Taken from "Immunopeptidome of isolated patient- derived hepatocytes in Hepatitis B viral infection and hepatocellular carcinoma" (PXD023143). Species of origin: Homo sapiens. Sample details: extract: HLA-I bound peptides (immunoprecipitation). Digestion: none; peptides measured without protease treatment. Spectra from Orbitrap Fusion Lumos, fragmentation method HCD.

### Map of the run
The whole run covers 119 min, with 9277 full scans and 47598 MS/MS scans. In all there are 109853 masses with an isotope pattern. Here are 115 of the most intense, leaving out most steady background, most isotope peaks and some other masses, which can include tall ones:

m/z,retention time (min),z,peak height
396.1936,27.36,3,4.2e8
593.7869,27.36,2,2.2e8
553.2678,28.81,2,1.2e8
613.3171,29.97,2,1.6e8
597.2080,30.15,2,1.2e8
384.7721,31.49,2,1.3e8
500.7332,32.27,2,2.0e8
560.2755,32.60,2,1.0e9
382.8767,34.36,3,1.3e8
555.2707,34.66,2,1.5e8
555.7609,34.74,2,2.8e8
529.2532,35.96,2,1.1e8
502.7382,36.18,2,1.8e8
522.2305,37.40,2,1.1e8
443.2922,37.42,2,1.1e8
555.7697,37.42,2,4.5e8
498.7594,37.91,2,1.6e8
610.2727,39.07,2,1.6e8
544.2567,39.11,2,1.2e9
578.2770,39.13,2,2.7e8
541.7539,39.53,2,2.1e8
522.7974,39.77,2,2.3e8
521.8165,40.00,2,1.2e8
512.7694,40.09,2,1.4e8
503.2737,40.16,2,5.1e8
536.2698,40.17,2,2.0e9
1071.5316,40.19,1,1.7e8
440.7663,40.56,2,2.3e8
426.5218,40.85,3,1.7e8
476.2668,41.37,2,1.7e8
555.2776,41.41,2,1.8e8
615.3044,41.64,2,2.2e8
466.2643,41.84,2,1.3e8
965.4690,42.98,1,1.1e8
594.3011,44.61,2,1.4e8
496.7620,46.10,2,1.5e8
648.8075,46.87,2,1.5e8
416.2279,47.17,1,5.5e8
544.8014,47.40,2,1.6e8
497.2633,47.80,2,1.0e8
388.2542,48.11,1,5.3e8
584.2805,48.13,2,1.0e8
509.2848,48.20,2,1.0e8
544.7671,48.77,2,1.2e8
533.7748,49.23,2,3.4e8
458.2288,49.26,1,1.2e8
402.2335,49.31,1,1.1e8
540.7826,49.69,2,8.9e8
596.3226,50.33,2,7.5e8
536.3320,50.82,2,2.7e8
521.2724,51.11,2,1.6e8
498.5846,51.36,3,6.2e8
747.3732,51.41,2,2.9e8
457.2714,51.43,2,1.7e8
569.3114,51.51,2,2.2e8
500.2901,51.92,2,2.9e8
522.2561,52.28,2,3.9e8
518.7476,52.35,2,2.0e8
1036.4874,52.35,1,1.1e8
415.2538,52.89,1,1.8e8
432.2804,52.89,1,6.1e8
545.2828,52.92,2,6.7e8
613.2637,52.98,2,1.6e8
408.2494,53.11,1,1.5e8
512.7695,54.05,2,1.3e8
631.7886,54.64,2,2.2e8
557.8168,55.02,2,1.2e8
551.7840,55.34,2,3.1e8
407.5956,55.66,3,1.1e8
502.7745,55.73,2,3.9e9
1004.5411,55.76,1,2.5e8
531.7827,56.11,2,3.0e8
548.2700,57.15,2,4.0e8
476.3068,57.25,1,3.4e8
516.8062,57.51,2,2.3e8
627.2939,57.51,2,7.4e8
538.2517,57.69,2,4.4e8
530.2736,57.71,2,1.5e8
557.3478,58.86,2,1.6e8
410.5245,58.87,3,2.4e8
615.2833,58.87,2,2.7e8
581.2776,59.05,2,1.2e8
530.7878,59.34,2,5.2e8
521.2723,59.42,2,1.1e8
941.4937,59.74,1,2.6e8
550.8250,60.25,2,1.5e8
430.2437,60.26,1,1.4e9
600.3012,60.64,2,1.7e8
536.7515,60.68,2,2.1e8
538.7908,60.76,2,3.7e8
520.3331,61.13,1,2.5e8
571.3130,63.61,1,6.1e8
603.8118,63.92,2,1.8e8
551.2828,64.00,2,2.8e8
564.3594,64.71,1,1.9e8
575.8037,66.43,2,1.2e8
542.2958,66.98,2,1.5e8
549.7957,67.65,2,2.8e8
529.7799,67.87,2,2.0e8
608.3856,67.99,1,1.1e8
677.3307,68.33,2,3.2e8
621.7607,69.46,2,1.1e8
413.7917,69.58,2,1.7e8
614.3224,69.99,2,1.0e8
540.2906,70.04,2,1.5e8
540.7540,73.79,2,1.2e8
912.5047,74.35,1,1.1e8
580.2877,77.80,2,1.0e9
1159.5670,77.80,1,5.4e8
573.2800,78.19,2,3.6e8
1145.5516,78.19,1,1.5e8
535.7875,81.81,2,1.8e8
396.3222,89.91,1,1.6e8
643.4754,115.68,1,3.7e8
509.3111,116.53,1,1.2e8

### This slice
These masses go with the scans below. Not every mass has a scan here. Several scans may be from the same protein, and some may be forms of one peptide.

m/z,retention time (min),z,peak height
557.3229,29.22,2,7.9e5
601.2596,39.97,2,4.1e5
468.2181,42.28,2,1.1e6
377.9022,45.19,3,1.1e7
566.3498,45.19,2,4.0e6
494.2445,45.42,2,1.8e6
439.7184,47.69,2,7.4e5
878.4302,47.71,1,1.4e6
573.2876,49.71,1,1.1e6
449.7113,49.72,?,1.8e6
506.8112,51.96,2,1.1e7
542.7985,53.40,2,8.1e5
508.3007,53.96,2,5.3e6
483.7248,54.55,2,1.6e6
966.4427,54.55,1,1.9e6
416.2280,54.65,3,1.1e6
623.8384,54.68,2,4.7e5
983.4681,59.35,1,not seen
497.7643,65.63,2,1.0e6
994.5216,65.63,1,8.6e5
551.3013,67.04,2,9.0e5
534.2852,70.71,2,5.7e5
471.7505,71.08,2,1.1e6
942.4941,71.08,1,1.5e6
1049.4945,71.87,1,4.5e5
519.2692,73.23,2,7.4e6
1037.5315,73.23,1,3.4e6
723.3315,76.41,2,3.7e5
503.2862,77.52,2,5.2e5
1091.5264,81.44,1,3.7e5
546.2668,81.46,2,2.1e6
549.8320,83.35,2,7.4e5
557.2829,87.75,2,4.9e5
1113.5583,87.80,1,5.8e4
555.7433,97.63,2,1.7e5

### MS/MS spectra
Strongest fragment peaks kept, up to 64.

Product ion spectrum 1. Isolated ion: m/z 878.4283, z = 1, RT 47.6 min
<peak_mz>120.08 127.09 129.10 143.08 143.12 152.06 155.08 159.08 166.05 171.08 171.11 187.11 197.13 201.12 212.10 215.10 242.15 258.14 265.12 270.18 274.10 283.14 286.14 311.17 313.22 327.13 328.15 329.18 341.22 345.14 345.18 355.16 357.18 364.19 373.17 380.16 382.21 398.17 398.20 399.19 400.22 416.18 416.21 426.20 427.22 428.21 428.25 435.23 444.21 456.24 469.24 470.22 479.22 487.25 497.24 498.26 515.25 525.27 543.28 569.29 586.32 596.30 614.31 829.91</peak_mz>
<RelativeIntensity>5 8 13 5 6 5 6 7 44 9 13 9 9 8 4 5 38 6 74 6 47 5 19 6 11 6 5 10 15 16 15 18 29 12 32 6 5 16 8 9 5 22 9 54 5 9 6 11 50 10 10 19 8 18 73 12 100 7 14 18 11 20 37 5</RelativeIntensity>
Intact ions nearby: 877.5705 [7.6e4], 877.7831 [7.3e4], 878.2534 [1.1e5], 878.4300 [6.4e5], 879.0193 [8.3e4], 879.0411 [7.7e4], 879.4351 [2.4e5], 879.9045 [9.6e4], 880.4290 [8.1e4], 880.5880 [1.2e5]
Best match: SADVAAVVM[+15.9949], confident
From: Protein pelota homolog (PELO, Q9BRX2)
Fragment assignments: 143.08 internal AA | 143.12 internal VA-CO | 159.08 b2 | 166.05 y1 | 171.11 internal VA | 187.11 internal DV-CO | 201.12 y2-CH4SO | 215.10 internal DV | 242.15 internal VAA | 265.12 y2 | 270.18 internal AVV | 274.10 b3 | 286.14 internal ADV | 341.22 internal VAAV | 345.18 a4 | 355.16 b4-H2O | 357.18 internal ADVA | 364.19 y3 | 373.17 b4 | 416.21 a5 | 426.20 b5-H2O | 435.23 y4 | 444.21 b5 | 487.25 a6 | 497.24 b6-H2O | 515.25 b6 | 586.32 a7 | 596.30 b7-H2O | 614.31 b7

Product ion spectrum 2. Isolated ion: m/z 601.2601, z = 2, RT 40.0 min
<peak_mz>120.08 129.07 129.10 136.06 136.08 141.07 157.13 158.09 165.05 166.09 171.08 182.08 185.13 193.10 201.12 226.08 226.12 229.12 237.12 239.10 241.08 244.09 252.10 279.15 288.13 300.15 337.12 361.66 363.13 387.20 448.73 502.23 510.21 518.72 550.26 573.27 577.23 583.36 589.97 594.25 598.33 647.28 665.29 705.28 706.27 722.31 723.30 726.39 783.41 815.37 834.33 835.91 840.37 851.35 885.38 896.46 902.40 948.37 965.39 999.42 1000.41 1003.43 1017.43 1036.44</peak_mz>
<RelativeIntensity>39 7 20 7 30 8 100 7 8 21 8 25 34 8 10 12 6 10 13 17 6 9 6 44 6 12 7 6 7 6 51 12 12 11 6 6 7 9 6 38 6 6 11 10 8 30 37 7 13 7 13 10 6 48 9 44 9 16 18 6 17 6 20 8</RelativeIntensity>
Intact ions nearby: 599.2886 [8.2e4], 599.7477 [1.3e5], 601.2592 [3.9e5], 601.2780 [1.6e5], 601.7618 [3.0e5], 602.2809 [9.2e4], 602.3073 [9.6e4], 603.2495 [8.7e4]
Best match: QTSGYQGGEQF, unlikely; alternatively QTSGYQGEGQF, unlikely
The order of two neighbouring residues is in doubt.
From: Zinc finger and BTB domain-containing protein 5 (ZBTB5, O15062), if the peptide is right
Fragment assignments (first sequence): 120.08 imm(F) | 136.08 imm(Y) | 166.09 y1 | 647.28 b6-H2O | 665.29 b6 | 705.28 b7-NH3 | 722.31 b7 | 885.38 y8 | 1036.44 b10

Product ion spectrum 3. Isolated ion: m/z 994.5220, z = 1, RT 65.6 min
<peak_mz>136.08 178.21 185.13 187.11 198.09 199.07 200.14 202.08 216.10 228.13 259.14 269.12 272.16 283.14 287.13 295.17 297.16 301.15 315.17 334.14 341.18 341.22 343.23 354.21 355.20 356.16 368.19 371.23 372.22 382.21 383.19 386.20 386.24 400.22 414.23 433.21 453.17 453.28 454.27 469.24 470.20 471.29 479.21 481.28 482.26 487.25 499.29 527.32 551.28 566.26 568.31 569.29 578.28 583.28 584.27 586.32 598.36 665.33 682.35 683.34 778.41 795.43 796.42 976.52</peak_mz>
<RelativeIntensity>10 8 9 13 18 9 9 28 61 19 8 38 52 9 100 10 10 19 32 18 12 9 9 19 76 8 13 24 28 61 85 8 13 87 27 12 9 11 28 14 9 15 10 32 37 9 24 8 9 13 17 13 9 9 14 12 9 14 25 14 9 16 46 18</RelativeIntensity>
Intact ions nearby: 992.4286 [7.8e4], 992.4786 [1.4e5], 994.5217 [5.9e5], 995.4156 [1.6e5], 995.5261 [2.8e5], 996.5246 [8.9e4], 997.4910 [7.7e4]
Best match: QSALVSNLY, confident
From: Protein transport protein Sec61 subunit alpha isoform 1 (SEC61A1, P61619) (or a close relative)
Fragment assignments: 136.08 imm(Y) | 185.13 internal AL | 187.11 internal VS | 200.14 internal NL-CO | 202.08 internal SN | 216.10 b2 | 228.13 internal NL | 259.14 a3 | 272.16 internal SAL | 283.14 internal VSN-H2O | 287.13 b3 | 295.17 y2 | 297.16 internal SNL-H2O | 301.15 internal VSN | 315.17 internal SNL | 371.23 internal SALV | 372.22 a4 | 382.21 b4-H2O | 383.19 b4-NH3 | 400.22 b4 | 414.23 internal LVSN | 471.29 a5 | 479.21 y4-NH3 | 481.28 b5-H2O | 482.26 b5-NH3 | 499.29 b5 | 568.31 b6-H2O | 569.29 b6-NH3 | 578.28 y5-NH3 | 586.32 b6 | 682.35 b7-H2O | 683.34 b7-NH3 | 795.43 b8-H2O | 796.42 b8-NH3 | 976.52 precursor-H2O

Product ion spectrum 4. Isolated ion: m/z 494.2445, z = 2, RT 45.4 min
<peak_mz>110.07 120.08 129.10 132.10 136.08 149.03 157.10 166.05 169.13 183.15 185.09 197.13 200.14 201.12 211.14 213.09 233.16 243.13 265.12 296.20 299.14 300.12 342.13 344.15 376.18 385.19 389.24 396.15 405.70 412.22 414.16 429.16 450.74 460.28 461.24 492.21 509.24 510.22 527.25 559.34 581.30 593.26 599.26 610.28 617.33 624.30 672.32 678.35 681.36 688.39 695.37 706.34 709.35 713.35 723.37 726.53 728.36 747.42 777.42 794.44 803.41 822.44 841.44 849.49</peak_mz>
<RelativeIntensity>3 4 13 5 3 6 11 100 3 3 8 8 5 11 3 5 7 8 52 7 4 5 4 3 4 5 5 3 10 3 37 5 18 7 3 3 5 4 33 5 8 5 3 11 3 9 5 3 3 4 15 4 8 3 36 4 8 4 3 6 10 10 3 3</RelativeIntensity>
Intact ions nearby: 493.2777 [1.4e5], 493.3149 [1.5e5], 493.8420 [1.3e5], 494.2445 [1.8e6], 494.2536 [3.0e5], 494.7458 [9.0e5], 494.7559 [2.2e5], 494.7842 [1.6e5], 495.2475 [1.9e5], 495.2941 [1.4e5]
Best match: LPSNDPVVM[+15.9949], confident
From: Serine/threonine-protein kinase mTOR (MTOR, P42345)
Fragment assignments: 166.05 y1 | 169.13 internal PV-CO | 183.15 a2 | 197.13 internal PV | 201.12 y2-CH4SO | 211.14 b2 | 213.09 internal DP | 265.12 y2 | 296.20 internal PVV | 299.14 internal PSN | 412.22 b4 | 414.16 internal PSND | 461.24 y4 | 509.24 b5-H2O | 510.22 b5-NH3 | 527.25 b5 | 610.28 internal PSNDPV | 624.30 b6 | 695.37 a7 | 706.34 b7-NH3 | 713.35 y7-CH4SO | 723.37 b7 | 794.44 a8 | 822.44 b8
Another precursor seems to contribute: SPDEVAKEL [z=2] - 132.10 y1 | 185.09 b2 | 300.12 b3 | 389.24 y3 | 429.16 b4 | 460.28 y4 | 559.34 y5 | 599.26 b6 | 688.39 y6 | 803.41 y7

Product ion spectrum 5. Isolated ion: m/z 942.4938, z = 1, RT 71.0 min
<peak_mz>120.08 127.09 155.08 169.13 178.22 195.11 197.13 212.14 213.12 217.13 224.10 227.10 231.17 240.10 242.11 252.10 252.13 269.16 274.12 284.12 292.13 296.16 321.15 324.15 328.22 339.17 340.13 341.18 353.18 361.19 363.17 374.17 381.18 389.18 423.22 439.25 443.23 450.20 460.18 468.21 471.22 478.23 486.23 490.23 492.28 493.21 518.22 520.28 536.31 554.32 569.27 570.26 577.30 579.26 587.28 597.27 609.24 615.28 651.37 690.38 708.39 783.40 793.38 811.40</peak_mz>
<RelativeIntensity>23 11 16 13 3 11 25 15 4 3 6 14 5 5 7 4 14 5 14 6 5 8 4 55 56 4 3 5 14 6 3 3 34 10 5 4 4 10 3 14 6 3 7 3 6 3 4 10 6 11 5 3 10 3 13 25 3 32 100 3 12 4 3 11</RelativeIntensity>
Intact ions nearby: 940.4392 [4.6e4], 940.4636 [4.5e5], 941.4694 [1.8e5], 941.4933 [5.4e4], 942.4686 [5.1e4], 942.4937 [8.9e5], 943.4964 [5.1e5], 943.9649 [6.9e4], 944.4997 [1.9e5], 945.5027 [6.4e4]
Best match: FSGPPEPVL, confident
From: Protein transport protein Sec23A (SEC23A, Q15436)
Fragment assignments: 120.08 imm(F) | 127.09 internal GP-CO | 155.08 internal GP | 169.13 internal PV-CO | 195.11 internal PP | 197.13 internal PV | 224.10 internal SGP-H2O | 227.10 internal PE | 231.17 y2 | 242.11 internal SGP | 252.13 internal GPP | 292.13 b3 | 324.15 internal PPE | 328.22 y3 | 339.17 internal SGPP | 361.19 a4 | 381.18 internal GPPE | 389.18 b4 | 423.22 internal PEPV | 439.25 y4-H2O | 486.23 b5 | 520.28 internal PPEPV | 536.31 y5-H2O | 554.32 y5 | 587.28 a6 | 597.27 b6-H2O | 615.28 b6 | 651.37 y6 | 690.38 y7-H2O | 708.39 y7 | 783.40 a8 | 793.38 b8-H2O | 811.40 b8

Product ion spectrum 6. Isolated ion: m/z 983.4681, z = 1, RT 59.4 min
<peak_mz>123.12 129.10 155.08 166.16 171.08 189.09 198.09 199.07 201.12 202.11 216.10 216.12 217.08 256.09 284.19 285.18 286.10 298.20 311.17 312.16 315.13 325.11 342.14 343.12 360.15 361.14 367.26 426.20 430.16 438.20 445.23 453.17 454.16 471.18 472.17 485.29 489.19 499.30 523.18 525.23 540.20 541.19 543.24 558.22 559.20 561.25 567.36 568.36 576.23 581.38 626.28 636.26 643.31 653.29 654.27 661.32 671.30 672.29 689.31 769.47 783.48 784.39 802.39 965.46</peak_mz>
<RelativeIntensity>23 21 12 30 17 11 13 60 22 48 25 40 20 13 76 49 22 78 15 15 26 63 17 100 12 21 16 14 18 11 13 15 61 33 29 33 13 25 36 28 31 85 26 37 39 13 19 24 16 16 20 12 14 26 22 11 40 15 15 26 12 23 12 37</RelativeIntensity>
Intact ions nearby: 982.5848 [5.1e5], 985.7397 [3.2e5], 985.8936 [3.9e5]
Best match: QSGSESLLY, confident
From: Anaphase-promoting complex subunit 4 (ANAPC4, Q9UJX5)
Fragment assignments: 216.10 b2 | 342.14 b4-H2O | 343.12 b4-NH3 | 360.15 b4 | 361.14 internal SGSE | 471.18 b5-H2O | 472.17 b5-NH3 | 489.19 b5 | 558.22 b6-H2O | 559.20 b6-NH3 | 576.23 b6 | 661.32 a7 | 671.30 b7-H2O | 672.29 b7-NH3 | 689.31 b7 | 784.39 b8-H2O | 802.39 b8 | 965.46 precursor-H2O

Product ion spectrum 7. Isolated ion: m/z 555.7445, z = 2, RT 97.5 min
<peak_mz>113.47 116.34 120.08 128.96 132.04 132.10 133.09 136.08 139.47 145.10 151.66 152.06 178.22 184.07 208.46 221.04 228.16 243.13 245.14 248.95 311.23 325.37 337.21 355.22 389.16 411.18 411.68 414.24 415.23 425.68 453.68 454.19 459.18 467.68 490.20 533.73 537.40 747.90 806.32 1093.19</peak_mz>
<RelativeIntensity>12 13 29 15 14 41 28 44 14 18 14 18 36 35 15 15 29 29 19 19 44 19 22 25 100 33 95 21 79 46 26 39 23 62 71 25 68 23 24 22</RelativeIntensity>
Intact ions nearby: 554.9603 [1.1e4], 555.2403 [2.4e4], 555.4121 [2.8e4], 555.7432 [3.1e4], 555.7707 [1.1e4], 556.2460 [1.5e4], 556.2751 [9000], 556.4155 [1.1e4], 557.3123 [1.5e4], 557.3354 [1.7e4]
Best match: no confident match

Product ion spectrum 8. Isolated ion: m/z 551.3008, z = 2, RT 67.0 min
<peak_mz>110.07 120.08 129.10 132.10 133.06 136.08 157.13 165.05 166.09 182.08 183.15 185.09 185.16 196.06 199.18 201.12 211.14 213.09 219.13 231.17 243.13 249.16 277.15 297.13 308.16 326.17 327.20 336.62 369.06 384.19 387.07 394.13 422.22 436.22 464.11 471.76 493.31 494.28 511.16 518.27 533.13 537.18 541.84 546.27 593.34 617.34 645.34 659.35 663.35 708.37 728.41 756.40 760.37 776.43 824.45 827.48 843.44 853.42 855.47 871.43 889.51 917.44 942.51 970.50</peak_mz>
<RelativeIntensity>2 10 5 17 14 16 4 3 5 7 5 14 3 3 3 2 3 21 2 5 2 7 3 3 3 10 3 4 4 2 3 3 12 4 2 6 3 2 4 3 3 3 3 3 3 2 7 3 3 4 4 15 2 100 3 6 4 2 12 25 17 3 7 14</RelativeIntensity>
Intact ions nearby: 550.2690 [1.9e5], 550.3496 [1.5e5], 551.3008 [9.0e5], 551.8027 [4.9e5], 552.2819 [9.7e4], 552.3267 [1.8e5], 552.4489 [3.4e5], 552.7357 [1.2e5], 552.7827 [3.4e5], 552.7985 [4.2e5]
Best match: DPLPREYVL, confident
From: Ubiquitin-associated and SH3 domain-containing protein B (UBASH3B, Q8TF42)
Fragment assignments: 132.10 y1 | 136.08 imm(Y) | 183.15 internal PL-CO | 185.09 a2 | 211.14 internal PL | 213.09 b2 | 231.17 y2 | 308.16 b3-H2O | 326.17 b3 | 436.22 b7^2+ | 546.27 internal PREY | 593.34 internal PLPRE | 645.34 internal PREYV | 708.37 b6 | 756.40 internal PLPREY | 776.43 y6 | 843.44 a7 | 853.42 b7-H2O | 871.43 b7 | 889.51 y7 | 942.51 a8 | 970.50 b8

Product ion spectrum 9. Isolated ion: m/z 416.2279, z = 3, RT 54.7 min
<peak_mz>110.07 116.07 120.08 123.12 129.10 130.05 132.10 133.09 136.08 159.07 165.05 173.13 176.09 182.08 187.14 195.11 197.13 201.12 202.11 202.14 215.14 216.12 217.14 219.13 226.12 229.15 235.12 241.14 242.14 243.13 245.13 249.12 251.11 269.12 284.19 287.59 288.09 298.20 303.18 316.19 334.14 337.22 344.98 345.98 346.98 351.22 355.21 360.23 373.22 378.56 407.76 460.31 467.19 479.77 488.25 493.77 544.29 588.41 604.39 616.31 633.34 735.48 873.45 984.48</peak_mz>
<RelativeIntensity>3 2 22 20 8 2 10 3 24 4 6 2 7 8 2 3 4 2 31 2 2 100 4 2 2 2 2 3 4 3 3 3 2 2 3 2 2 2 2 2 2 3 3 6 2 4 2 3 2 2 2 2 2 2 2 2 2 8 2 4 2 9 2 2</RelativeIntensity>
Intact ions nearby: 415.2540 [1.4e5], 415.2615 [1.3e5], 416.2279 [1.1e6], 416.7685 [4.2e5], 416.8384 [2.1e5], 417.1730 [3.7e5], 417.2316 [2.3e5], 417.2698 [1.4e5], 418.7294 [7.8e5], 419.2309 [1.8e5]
Best match: KPFDQKELEL, probable
From: E3 ubiquitin-protein ligase SMURF1 (SMURF1, Q9HCE7)
Fragment assignments: 120.08 imm(F) | 132.10 y1 | 243.13 y2-H2O | 316.19 y5^2+ | 355.21 b3-H2O | 373.22 b3 | 488.25 b4 | 493.77 b8^2+ | 616.31 b5 | 873.45 b7

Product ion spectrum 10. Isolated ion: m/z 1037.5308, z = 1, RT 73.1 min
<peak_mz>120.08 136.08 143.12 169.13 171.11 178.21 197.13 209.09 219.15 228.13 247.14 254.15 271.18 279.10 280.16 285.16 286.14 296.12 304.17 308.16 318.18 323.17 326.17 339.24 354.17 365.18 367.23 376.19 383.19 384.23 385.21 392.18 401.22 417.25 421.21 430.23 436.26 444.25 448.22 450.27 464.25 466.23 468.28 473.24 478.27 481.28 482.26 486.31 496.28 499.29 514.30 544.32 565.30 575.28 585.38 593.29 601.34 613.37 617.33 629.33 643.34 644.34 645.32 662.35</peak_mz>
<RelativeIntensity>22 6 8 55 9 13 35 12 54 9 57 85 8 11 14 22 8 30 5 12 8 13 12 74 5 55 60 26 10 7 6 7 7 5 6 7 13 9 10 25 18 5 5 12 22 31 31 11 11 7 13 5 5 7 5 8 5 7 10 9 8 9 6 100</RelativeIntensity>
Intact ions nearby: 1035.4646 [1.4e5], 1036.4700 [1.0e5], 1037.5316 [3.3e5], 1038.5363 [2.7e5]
Best match: FVEPVGLNY, confident
From: Peroxisomal acyl-coenzyme A oxidase 1 (ACOX1, Q15067)
Fragment assignments: 120.08 imm(F) | 136.08 imm(Y) | 219.15 a2 | 247.14 b2 | 254.15 internal PVG | 285.16 internal GLN | 296.12 y2 | 308.16 internal VEP-H2O | 326.17 internal VEP | 367.23 internal PVGL | 376.19 b3 | 383.19 internal EPVG | 384.23 internal VGLN | 448.22 y4-H2O | 466.23 y4 | 473.24 b4 | 481.28 internal PVGLN | 565.30 y5 | 601.34 a6 | 629.33 b6 | 645.32 y6-NH3 | 662.35 y6

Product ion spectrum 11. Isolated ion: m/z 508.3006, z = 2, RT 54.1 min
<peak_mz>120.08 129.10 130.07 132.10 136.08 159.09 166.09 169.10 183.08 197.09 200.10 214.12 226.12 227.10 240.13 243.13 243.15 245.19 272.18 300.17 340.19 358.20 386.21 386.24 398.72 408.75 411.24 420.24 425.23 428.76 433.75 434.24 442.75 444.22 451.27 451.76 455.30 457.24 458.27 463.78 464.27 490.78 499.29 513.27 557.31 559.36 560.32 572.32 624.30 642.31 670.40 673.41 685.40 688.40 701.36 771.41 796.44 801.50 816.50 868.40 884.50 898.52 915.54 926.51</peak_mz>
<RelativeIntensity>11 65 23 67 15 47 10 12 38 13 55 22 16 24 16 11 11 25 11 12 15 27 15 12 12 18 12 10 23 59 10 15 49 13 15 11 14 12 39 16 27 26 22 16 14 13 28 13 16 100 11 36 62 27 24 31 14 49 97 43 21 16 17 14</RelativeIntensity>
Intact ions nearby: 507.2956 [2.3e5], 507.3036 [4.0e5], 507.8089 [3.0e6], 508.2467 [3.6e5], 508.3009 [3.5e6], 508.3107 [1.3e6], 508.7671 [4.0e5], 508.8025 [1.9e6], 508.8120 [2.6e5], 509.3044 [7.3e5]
Best match: AQKEKWLL, confident
From: Peroxisomal acyl-coenzyme A oxidase 1 (ACOX1, Q15067)
Fragment assignments: 132.10 y1 | 159.09 imm(W) | 183.08 b2-NH3 | 200.10 b2 | 245.19 y2 | 386.21 b6^2+ | 386.24 internal KEK | 408.75 y6^2+ | 433.75 b7-H2O^2+ | 434.24 b7-NH3^2+ | 442.75 b7^2+ | 444.22 internal EKW | 457.24 b4 | 463.78 y7-H2O^2+ | 464.27 y7-NH3^2+ | 499.29 precursor-H2O^2+ | 557.31 internal EKWL | 559.36 y4 | 572.32 internal KEKW | 688.40 y5 | 771.41 b6 | 816.50 y6 | 884.50 b7
Another precursor seems to contribute: VNKLKWNL [z=2] - 214.12 b2 | 455.30 b4 | 560.32 y4 | 673.41 y5 | 801.50 y6 | 915.54 y7

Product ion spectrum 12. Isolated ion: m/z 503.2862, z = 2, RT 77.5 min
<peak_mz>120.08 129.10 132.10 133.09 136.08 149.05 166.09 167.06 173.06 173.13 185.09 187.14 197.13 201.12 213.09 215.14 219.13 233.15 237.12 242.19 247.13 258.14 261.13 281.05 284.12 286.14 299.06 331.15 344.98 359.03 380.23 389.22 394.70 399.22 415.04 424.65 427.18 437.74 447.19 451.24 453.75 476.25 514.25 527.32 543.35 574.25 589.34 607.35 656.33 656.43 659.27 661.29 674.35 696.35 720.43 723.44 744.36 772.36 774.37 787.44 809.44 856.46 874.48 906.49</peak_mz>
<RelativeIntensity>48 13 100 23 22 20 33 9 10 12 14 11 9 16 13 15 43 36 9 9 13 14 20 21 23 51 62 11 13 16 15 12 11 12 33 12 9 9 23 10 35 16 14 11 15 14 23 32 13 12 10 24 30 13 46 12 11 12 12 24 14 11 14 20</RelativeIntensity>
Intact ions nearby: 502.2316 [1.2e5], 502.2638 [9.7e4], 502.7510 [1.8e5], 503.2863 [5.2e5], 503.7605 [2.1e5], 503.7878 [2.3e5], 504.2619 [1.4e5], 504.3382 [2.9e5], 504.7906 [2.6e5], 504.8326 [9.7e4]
Best match: DGLLKM[+15.9949]LSL, confident
From: Serine/threonine-protein kinase mTOR (MTOR, P42345)
Fragment assignments: 132.10 y1 | 173.06 b2 | 201.12 y2-H2O | 219.13 y2 | 258.14 a3 | 286.14 b3 | 389.22 internal LKM[+15.9949] | 399.22 b4 | 437.74 b8^2+ | 476.25 internal KM[+15.9949]LS | 527.32 b5 | 543.35 y5-CH4SO | 589.34 y5-H2O | 607.35 y5 | 656.43 y6-CH4SO | 674.35 b6 | 720.43 y6 | 723.44 b7-CH4SO | 787.44 b7 | 856.46 b8-H2O | 874.48 b8

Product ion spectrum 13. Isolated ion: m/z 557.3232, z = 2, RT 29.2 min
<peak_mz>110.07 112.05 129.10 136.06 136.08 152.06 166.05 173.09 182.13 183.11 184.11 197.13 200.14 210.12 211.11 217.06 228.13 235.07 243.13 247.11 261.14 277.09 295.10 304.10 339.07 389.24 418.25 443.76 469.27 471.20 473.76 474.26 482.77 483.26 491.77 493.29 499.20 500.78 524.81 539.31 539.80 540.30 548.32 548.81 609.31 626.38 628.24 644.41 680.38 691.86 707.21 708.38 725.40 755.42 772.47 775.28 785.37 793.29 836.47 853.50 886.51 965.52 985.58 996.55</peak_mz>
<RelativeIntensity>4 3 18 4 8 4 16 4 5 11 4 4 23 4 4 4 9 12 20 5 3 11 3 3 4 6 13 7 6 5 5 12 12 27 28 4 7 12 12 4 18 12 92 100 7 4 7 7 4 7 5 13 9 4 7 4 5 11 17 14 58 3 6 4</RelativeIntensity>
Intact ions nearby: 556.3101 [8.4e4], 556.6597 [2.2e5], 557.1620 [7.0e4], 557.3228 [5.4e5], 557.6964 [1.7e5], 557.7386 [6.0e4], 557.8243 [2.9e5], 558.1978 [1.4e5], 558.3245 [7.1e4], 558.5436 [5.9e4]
Best match: QVNQRVKEL, confident
From: Peroxisomal acyl-coenzyme A oxidase 1 (ACOX1, Q15067)
Fragment assignments: 200.14 a2 | 210.12 b2-H2O | 211.11 b2-NH3 | 228.13 b2 | 243.13 y2-H2O | 261.14 y2 | 389.24 y3 | 418.25 b7-H2O^2+ | 443.76 y7^2+ | 482.77 b8-H2O^2+ | 483.26 b8-NH3^2+ | 491.77 b8^2+ | 493.29 y8^2+ | 548.32 precursor-H2O^2+ | 548.81 precursor-NH3^2+ | 609.31 b5-NH3 | 644.41 y5 | 708.38 b6-NH3 | 725.40 b6 | 772.47 y6 | 836.47 b7-NH3 | 853.50 b7 | 886.51 y7 | 965.52 b8-NH3 | 985.58 y8

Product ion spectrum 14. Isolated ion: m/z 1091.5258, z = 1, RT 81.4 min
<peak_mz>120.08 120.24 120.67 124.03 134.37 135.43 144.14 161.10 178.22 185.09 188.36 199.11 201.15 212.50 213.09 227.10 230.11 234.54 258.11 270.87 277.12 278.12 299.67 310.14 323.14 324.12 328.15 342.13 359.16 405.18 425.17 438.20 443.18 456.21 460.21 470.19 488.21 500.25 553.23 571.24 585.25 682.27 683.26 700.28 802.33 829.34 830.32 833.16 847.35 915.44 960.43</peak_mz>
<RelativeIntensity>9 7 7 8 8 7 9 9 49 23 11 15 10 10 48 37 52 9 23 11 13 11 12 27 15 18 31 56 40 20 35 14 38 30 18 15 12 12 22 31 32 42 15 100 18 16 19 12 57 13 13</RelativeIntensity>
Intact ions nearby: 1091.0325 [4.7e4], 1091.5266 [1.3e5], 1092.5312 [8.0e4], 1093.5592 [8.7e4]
Best match: DPETQEFIL, confident
From: Peroxisomal acyl-coenzyme A oxidase 1 (ACOX1, Q15067)
Fragment assignments: 120.08 imm(F) | 185.09 a2 | 199.11 internal PE-CO | 213.09 b2 | 227.10 internal PE | 230.11 internal TQ | 258.11 internal QE | 277.12 internal EF | 310.14 internal PET-H2O | 328.15 internal PET | 342.13 b3 | 359.16 internal ETQ | 405.18 internal QEF | 425.17 b4-H2O | 443.18 b4 | 456.21 internal PETQ | 553.23 b5-H2O | 571.24 b5 | 585.25 internal PETQE | 682.27 b6-H2O | 683.26 b6-NH3 | 700.28 b6 | 829.34 b7-H2O | 830.32 b7-NH3 | 847.35 b7 | 960.43 b8

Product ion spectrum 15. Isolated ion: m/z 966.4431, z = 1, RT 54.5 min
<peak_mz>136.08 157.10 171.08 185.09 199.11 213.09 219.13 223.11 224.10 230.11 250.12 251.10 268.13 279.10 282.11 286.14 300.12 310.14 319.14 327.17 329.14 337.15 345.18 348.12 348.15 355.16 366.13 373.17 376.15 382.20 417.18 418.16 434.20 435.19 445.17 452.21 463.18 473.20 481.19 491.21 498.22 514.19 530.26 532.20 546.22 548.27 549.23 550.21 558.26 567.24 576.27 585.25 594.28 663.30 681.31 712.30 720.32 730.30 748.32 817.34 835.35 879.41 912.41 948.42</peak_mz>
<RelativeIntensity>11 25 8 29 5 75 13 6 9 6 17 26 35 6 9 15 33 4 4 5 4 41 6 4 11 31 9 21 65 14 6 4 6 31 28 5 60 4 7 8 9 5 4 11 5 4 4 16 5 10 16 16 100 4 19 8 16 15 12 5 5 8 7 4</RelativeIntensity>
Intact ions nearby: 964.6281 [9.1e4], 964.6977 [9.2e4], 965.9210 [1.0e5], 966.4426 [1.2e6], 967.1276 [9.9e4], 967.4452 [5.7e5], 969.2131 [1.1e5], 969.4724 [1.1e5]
Best match: SPTSPDYSL, confident
From: SAM and SH3 domain-containing protein 3 (SASH3, O75995)
Fragment assignments: 136.08 imm(Y) | 157.10 a2 | 185.09 b2 | 219.13 y2 | 282.11 internal SPD-H2O | 286.14 b3 | 300.12 internal SPD | 345.18 a4 | 348.12 internal DYS-H2O | 355.16 b4-H2O | 366.13 internal DYS | 373.17 b4 | 376.15 internal PDY | 382.20 y3 | 452.21 b5-H2O | 463.18 internal SPDY | 498.22 internal PTSPD | 567.24 b6-H2O | 576.27 y5-H2O | 585.25 b6 | 594.28 y5 | 663.30 y6-H2O | 681.31 y6 | 720.32 a7 | 730.30 b7-H2O | 748.32 b7 | 817.34 b8-H2O | 835.35 b8 | 879.41 y8 | 948.42 precursor-H2O

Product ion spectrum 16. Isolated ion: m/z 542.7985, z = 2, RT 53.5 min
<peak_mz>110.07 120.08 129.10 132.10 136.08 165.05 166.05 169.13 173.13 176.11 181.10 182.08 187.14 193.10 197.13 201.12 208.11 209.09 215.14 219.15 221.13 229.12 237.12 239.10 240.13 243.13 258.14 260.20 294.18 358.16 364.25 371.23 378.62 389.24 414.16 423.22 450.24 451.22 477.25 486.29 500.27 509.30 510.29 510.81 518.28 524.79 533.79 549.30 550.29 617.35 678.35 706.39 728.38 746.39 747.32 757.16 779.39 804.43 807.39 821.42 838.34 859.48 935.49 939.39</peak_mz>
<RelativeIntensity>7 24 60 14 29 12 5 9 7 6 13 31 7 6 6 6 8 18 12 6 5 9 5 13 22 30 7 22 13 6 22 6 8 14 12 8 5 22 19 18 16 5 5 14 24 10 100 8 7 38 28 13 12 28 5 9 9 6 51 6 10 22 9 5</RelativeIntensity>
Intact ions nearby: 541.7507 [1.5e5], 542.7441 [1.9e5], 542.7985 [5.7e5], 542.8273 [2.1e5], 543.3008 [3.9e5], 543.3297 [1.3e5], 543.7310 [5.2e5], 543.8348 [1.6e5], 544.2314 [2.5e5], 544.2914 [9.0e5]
Best match: QPLEVEEKL, confident
From: Trafficking kinesin-binding protein 2 (TRAK2, O60296)
Fragment assignments: 132.10 y1 | 201.12 internal EV-CO | 208.11 b2-H2O | 209.09 b2-NH3 | 215.14 internal LE-CO | 229.12 internal EV | 240.13 internal EK-H2O | 243.13 internal LE | 258.14 internal EK | 260.20 y2 | 358.16 internal EVE | 371.23 y3-H2O | 389.24 y3 | 450.24 b4-H2O | 451.22 b4-NH3 | 477.25 b8^2+ | 500.27 y4-H2O | 518.28 y4 | 533.79 precursor-H2O^2+ | 549.30 b5-H2O | 550.29 b5-NH3 | 617.35 y5 | 678.35 b6-H2O | 728.38 y6-H2O | 746.39 y6 | 807.39 b7-H2O | 859.48 y7 | 935.49 b8-H2O

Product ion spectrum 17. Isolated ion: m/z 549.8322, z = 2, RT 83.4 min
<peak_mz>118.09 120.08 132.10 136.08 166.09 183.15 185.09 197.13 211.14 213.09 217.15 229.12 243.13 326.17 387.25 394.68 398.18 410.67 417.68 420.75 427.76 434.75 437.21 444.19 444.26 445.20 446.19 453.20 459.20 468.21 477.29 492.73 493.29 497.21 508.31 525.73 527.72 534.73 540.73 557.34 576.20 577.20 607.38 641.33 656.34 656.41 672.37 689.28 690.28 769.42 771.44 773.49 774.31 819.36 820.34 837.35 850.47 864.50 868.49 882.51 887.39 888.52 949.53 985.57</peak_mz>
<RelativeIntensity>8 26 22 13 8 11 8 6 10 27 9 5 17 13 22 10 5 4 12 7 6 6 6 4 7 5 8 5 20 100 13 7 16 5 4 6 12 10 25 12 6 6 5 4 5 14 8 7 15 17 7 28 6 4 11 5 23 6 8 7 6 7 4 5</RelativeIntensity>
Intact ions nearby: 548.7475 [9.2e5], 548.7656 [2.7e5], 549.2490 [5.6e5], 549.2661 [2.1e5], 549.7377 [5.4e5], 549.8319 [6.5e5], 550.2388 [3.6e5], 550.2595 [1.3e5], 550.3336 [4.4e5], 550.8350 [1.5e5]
Best match: LPDPFAKIVV, confident
From: E3 ubiquitin-protein ligase SMURF1 (SMURF1, Q9HCE7)
Fragment assignments: 118.09 y1 | 120.08 imm(F) | 183.15 a2 | 211.14 b2 | 217.15 y2 | 326.17 b3 | 387.25 y7^2+ | 444.26 internal PFAK | 493.29 y9^2+ | 557.34 internal PFAKI | 641.33 b6 | 656.34 internal PDPFAK | 656.41 internal PFAKIV | 769.42 b7 | 773.49 y7 | 864.50 b8-H2O | 882.51 b8 | 888.52 y8 | 985.57 y9

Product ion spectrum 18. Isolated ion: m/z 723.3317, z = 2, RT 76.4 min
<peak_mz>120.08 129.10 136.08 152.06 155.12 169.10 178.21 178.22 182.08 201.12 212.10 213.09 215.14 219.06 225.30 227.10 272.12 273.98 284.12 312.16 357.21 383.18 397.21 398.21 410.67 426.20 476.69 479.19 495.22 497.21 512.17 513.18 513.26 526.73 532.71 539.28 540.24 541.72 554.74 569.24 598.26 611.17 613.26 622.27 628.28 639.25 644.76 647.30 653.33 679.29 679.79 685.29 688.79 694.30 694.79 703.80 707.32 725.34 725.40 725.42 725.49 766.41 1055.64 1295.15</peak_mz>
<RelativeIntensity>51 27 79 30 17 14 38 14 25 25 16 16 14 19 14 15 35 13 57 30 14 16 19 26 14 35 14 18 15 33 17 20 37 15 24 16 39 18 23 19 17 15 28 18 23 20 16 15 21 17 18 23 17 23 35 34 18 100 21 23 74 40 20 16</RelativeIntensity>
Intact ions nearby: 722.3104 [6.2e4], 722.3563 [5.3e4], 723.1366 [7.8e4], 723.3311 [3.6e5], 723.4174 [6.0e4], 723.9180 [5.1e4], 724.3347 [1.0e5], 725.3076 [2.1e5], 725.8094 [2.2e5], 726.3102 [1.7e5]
Best match: none found

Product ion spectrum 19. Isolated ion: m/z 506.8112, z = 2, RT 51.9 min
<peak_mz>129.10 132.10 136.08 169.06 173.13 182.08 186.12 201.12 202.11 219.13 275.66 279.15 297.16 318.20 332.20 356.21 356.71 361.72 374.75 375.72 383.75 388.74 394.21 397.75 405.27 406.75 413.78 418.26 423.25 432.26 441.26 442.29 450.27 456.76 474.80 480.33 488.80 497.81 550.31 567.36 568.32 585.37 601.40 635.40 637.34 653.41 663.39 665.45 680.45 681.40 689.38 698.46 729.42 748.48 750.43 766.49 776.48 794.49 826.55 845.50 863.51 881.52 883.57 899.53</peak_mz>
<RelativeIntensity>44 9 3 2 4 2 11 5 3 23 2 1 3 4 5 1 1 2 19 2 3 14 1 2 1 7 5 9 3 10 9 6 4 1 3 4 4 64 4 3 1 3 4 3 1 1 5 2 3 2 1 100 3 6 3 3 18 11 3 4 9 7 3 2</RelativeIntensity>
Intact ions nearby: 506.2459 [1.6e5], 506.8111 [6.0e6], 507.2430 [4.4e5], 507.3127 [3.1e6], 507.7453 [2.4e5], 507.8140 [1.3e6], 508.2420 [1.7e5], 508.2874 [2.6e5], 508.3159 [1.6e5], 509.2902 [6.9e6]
Best match: EGKPRILSL, confident
From: AT-rich interactive domain-containing protein 5B (ARID5B, Q14865)
Fragment assignments: 132.10 y1 | 169.06 b2-H2O | 186.12 internal GK | 201.12 y2-H2O | 219.13 y2 | 275.66 b5-H2O^2+ | 297.16 b3-H2O | 332.20 b6-H2O^2+ | 388.74 b7-H2O^2+ | 394.21 b4-H2O | 397.75 b7^2+ | 405.27 y7-NH3^2+ | 413.78 y7^2+ | 432.26 b8-H2O^2+ | 441.26 b8^2+ | 442.29 y8^2+ | 480.33 internal PRIL | 497.81 precursor-H2O^2+ | 550.31 b5-H2O | 567.36 internal PRILS | 568.32 b5 | 601.40 y5 | 663.39 b6-H2O | 680.45 y6-H2O | 698.46 y6 | 766.49 a7 | 776.48 b7-H2O | 794.49 b7 | 826.55 y7 | 863.51 b8-H2O | 881.52 b8 | 883.57 y8

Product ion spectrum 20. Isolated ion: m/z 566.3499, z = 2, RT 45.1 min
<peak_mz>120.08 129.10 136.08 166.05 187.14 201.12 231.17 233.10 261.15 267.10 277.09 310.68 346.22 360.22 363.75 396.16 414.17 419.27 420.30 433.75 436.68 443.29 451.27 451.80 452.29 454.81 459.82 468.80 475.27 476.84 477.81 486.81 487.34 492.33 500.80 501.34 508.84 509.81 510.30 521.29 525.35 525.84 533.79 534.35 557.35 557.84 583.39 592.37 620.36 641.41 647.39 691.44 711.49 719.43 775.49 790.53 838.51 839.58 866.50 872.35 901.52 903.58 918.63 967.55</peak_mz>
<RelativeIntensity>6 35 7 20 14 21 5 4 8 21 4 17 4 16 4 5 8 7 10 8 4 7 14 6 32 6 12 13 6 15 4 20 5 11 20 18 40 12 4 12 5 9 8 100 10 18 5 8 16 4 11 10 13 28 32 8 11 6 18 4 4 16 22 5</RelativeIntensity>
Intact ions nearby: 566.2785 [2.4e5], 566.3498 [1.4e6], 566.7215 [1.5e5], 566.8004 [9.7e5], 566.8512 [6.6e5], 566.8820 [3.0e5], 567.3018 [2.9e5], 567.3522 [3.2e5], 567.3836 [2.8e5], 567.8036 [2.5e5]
Best match: DLKKRIM[+15.9949]VL, confident
From: Syntaxin-binding protein 4 (STXBP4, Q6ZWJ1)
Fragment assignments: 201.12 a2 | 231.17 y2 | 420.30 y7-CH4SO^2+ | 451.27 b7^2+ | 452.29 y7^2+ | 476.84 y8-CH4SO^2+ | 500.80 b8^2+ | 508.84 y8^2+ | 534.35 precursor-CH4SO^2+ | 557.35 precursor-H2O^2+ | 557.84 precursor-NH3^2+ | 583.39 y5-CH4SO | 641.41 b5 | 647.39 y5 | 711.49 y6-CH4SO | 775.49 y6 | 839.58 y7-CH4SO | 901.52 b7 | 903.58 y7

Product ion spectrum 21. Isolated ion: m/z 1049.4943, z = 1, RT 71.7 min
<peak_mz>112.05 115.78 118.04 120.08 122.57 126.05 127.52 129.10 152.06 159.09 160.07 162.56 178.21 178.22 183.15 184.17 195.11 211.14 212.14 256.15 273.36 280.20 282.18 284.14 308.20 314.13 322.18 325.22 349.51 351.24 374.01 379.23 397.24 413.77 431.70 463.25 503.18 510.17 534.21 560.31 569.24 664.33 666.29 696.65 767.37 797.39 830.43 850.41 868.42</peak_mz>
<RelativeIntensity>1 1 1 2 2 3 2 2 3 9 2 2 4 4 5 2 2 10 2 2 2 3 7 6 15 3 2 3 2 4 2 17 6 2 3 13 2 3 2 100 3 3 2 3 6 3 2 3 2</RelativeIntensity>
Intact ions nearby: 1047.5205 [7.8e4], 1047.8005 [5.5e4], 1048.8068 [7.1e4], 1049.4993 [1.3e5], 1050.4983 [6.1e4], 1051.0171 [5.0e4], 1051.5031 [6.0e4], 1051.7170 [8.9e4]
Best match: WSDTPPLAY, likely
From: L-fucose kinase (FCSK, Q8N0W3), if the peptide is right
Fragment assignments: 159.09 imm(W) | 183.15 internal PL-CO | 195.11 internal PP | 211.14 internal PL | 282.18 internal PLA | 308.20 internal PPL | 314.13 internal DTP | 379.23 internal PPLA | 463.25 y4 | 560.31 y5 | 569.24 b5-H2O | 666.29 b6-H2O | 797.39 b7 | 850.41 b8-H2O | 868.42 b8

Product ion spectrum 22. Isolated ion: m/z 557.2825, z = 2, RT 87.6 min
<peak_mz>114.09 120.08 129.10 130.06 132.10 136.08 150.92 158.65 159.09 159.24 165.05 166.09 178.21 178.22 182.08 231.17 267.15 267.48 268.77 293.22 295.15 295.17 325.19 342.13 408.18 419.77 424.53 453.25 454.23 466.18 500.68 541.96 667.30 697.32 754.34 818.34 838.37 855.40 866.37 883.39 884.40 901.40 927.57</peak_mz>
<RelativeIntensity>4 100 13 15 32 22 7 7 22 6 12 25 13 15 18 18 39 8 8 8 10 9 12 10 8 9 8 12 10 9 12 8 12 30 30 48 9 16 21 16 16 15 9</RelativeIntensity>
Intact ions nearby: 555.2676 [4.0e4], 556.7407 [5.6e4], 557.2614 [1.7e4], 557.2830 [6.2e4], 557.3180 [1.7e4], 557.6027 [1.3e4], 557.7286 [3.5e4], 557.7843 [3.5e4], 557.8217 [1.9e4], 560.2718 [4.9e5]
Best match: NPLQDEWVL, confident
From: Galactose-1-phosphate uridylyltransferase (GALT, P07902)
Fragment assignments: 114.09 y1-H2O | 132.10 y1 | 159.09 imm(W) | 231.17 y2 | 325.19 b3 | 453.25 b4 | 454.23 internal PLQD | 697.32 b6 | 855.40 a7 | 866.37 b7-NH3 | 883.39 b7 | 884.40 b7 isotope

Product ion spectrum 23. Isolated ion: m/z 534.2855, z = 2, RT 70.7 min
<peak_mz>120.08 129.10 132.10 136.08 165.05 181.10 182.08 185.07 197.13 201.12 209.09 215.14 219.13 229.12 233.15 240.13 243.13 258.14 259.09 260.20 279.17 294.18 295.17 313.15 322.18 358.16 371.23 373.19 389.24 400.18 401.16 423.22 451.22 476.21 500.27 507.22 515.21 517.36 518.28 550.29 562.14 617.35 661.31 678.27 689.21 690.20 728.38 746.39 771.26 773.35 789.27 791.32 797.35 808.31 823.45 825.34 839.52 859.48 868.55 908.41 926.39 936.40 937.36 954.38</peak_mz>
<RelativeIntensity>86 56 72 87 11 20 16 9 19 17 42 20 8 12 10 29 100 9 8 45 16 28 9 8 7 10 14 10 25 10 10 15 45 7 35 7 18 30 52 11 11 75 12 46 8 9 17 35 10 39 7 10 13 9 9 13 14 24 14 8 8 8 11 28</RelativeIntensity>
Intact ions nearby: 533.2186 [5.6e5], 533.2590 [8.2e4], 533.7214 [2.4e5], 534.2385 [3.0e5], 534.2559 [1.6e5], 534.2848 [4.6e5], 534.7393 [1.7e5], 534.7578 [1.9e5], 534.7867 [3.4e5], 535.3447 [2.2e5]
Compared with scan 16, the neutral mass is about 17.03 Da lighter. Recurring here: scan 16's y1, y2, y3, y4, y5, y6 and y7.
Best match: [-17.0265]-QPLEVEEKL, confident
From: Trafficking kinesin-binding protein 2 (TRAK2, O60296)
Fragment assignments: 132.10 y1 | 181.10 a2 | 209.09 b2 | 260.20 y2 | 294.18 a3 | 322.18 b3 | 358.16 internal EVE | 371.23 y3-H2O | 389.24 y3 | 423.22 a4 | 451.22 b4 | 500.27 y4-H2O | 518.28 y4 | 550.29 b5 | 617.35 y5 | 728.38 y6-H2O | 746.39 y6 | 859.48 y7

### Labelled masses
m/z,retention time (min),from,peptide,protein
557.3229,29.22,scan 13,QVNQRVKEL,ACOX1
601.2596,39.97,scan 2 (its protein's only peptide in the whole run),QTSGYQGGEQF (only a guess),"ZBTB5, if the peptide is right (rests on one peptide)"
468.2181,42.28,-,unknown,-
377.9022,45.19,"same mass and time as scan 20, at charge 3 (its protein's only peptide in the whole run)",DLKKRIM[+15.9949]VL,STXBP4 (rests on one peptide)
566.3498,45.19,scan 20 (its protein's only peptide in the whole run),DLKKRIM[+15.9949]VL,STXBP4 (rests on one peptide)
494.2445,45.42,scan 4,LPSNDPVVM[+15.9949],MTOR
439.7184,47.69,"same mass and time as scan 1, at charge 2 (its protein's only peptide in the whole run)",SADVAAVVM[+15.9949],PELO (rests on one peptide)
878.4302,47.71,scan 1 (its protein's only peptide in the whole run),SADVAAVVM[+15.9949],PELO (rests on one peptide)
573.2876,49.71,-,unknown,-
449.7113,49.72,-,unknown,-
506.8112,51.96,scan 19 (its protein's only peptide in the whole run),EGKPRILSL,ARID5B (rests on one peptide)
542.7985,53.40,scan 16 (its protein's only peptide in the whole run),QPLEVEEKL,TRAK2 (rests on one peptide)
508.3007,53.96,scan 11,AQKEKWLL,ACOX1
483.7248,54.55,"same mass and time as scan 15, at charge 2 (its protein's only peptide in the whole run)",SPTSPDYSL,SASH3 (rests on one peptide)
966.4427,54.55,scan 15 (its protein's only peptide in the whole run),SPTSPDYSL,SASH3 (rests on one peptide)
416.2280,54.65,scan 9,KPFDQKELEL,SMURF1
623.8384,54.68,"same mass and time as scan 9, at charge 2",KPFDQKELEL,SMURF1
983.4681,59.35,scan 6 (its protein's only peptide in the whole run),QSGSESLLY,ANAPC4 (rests on one peptide)
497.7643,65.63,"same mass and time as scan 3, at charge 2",QSALVSNLY,SEC61A1 (or a close relative)
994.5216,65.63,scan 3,QSALVSNLY,SEC61A1 (or a close relative)
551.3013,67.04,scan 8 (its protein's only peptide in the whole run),DPLPREYVL,UBASH3B (rests on one peptide)
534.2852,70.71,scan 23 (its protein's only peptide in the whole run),[-17.0265]-QPLEVEEKL,TRAK2 (rests on one peptide)
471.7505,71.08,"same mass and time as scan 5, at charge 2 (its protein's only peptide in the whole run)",FSGPPEPVL,SEC23A (rests on one peptide)
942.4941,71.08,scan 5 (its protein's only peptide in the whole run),FSGPPEPVL,SEC23A (rests on one peptide)
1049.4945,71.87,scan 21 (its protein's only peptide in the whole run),WSDTPPLAY (uncertain),"FCSK, if the peptide is right (rests on one peptide)"
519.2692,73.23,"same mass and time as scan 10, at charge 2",FVEPVGLNY,ACOX1
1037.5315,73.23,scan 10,FVEPVGLNY,ACOX1
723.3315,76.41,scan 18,unknown,-
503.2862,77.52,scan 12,DGLLKM[+15.9949]LSL,MTOR
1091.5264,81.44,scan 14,DPETQEFIL,ACOX1
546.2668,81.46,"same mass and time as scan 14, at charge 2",DPETQEFIL,ACOX1
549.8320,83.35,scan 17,LPDPFAKIVV,SMURF1
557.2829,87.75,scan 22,NPLQDEWVL,GALT
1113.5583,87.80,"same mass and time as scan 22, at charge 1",NPLQDEWVL,GALT
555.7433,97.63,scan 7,unknown,-

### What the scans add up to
- Scans 4 and 12: 2 peptides of Serine/threonine-protein kinase mTOR (MTOR, P42345). These scans cover residues 115-123 and 537-545 of its 2549 residues.
- Scans 9 and 17: 2 peptides of E3 ubiquitin-protein ligase SMURF1 (SMURF1, Q9HCE7). These scans cover residues 33-42 and 621-630 of its 757 residues.
- Scans 10, 11, 13 and 14: 4 peptides of Peroxisomal acyl-coenzyme A oxidase 1 (ACOX1, Q15067). These scans cover residues 96-104, 118-125, 157-165 and 587-595 of its 660 residues.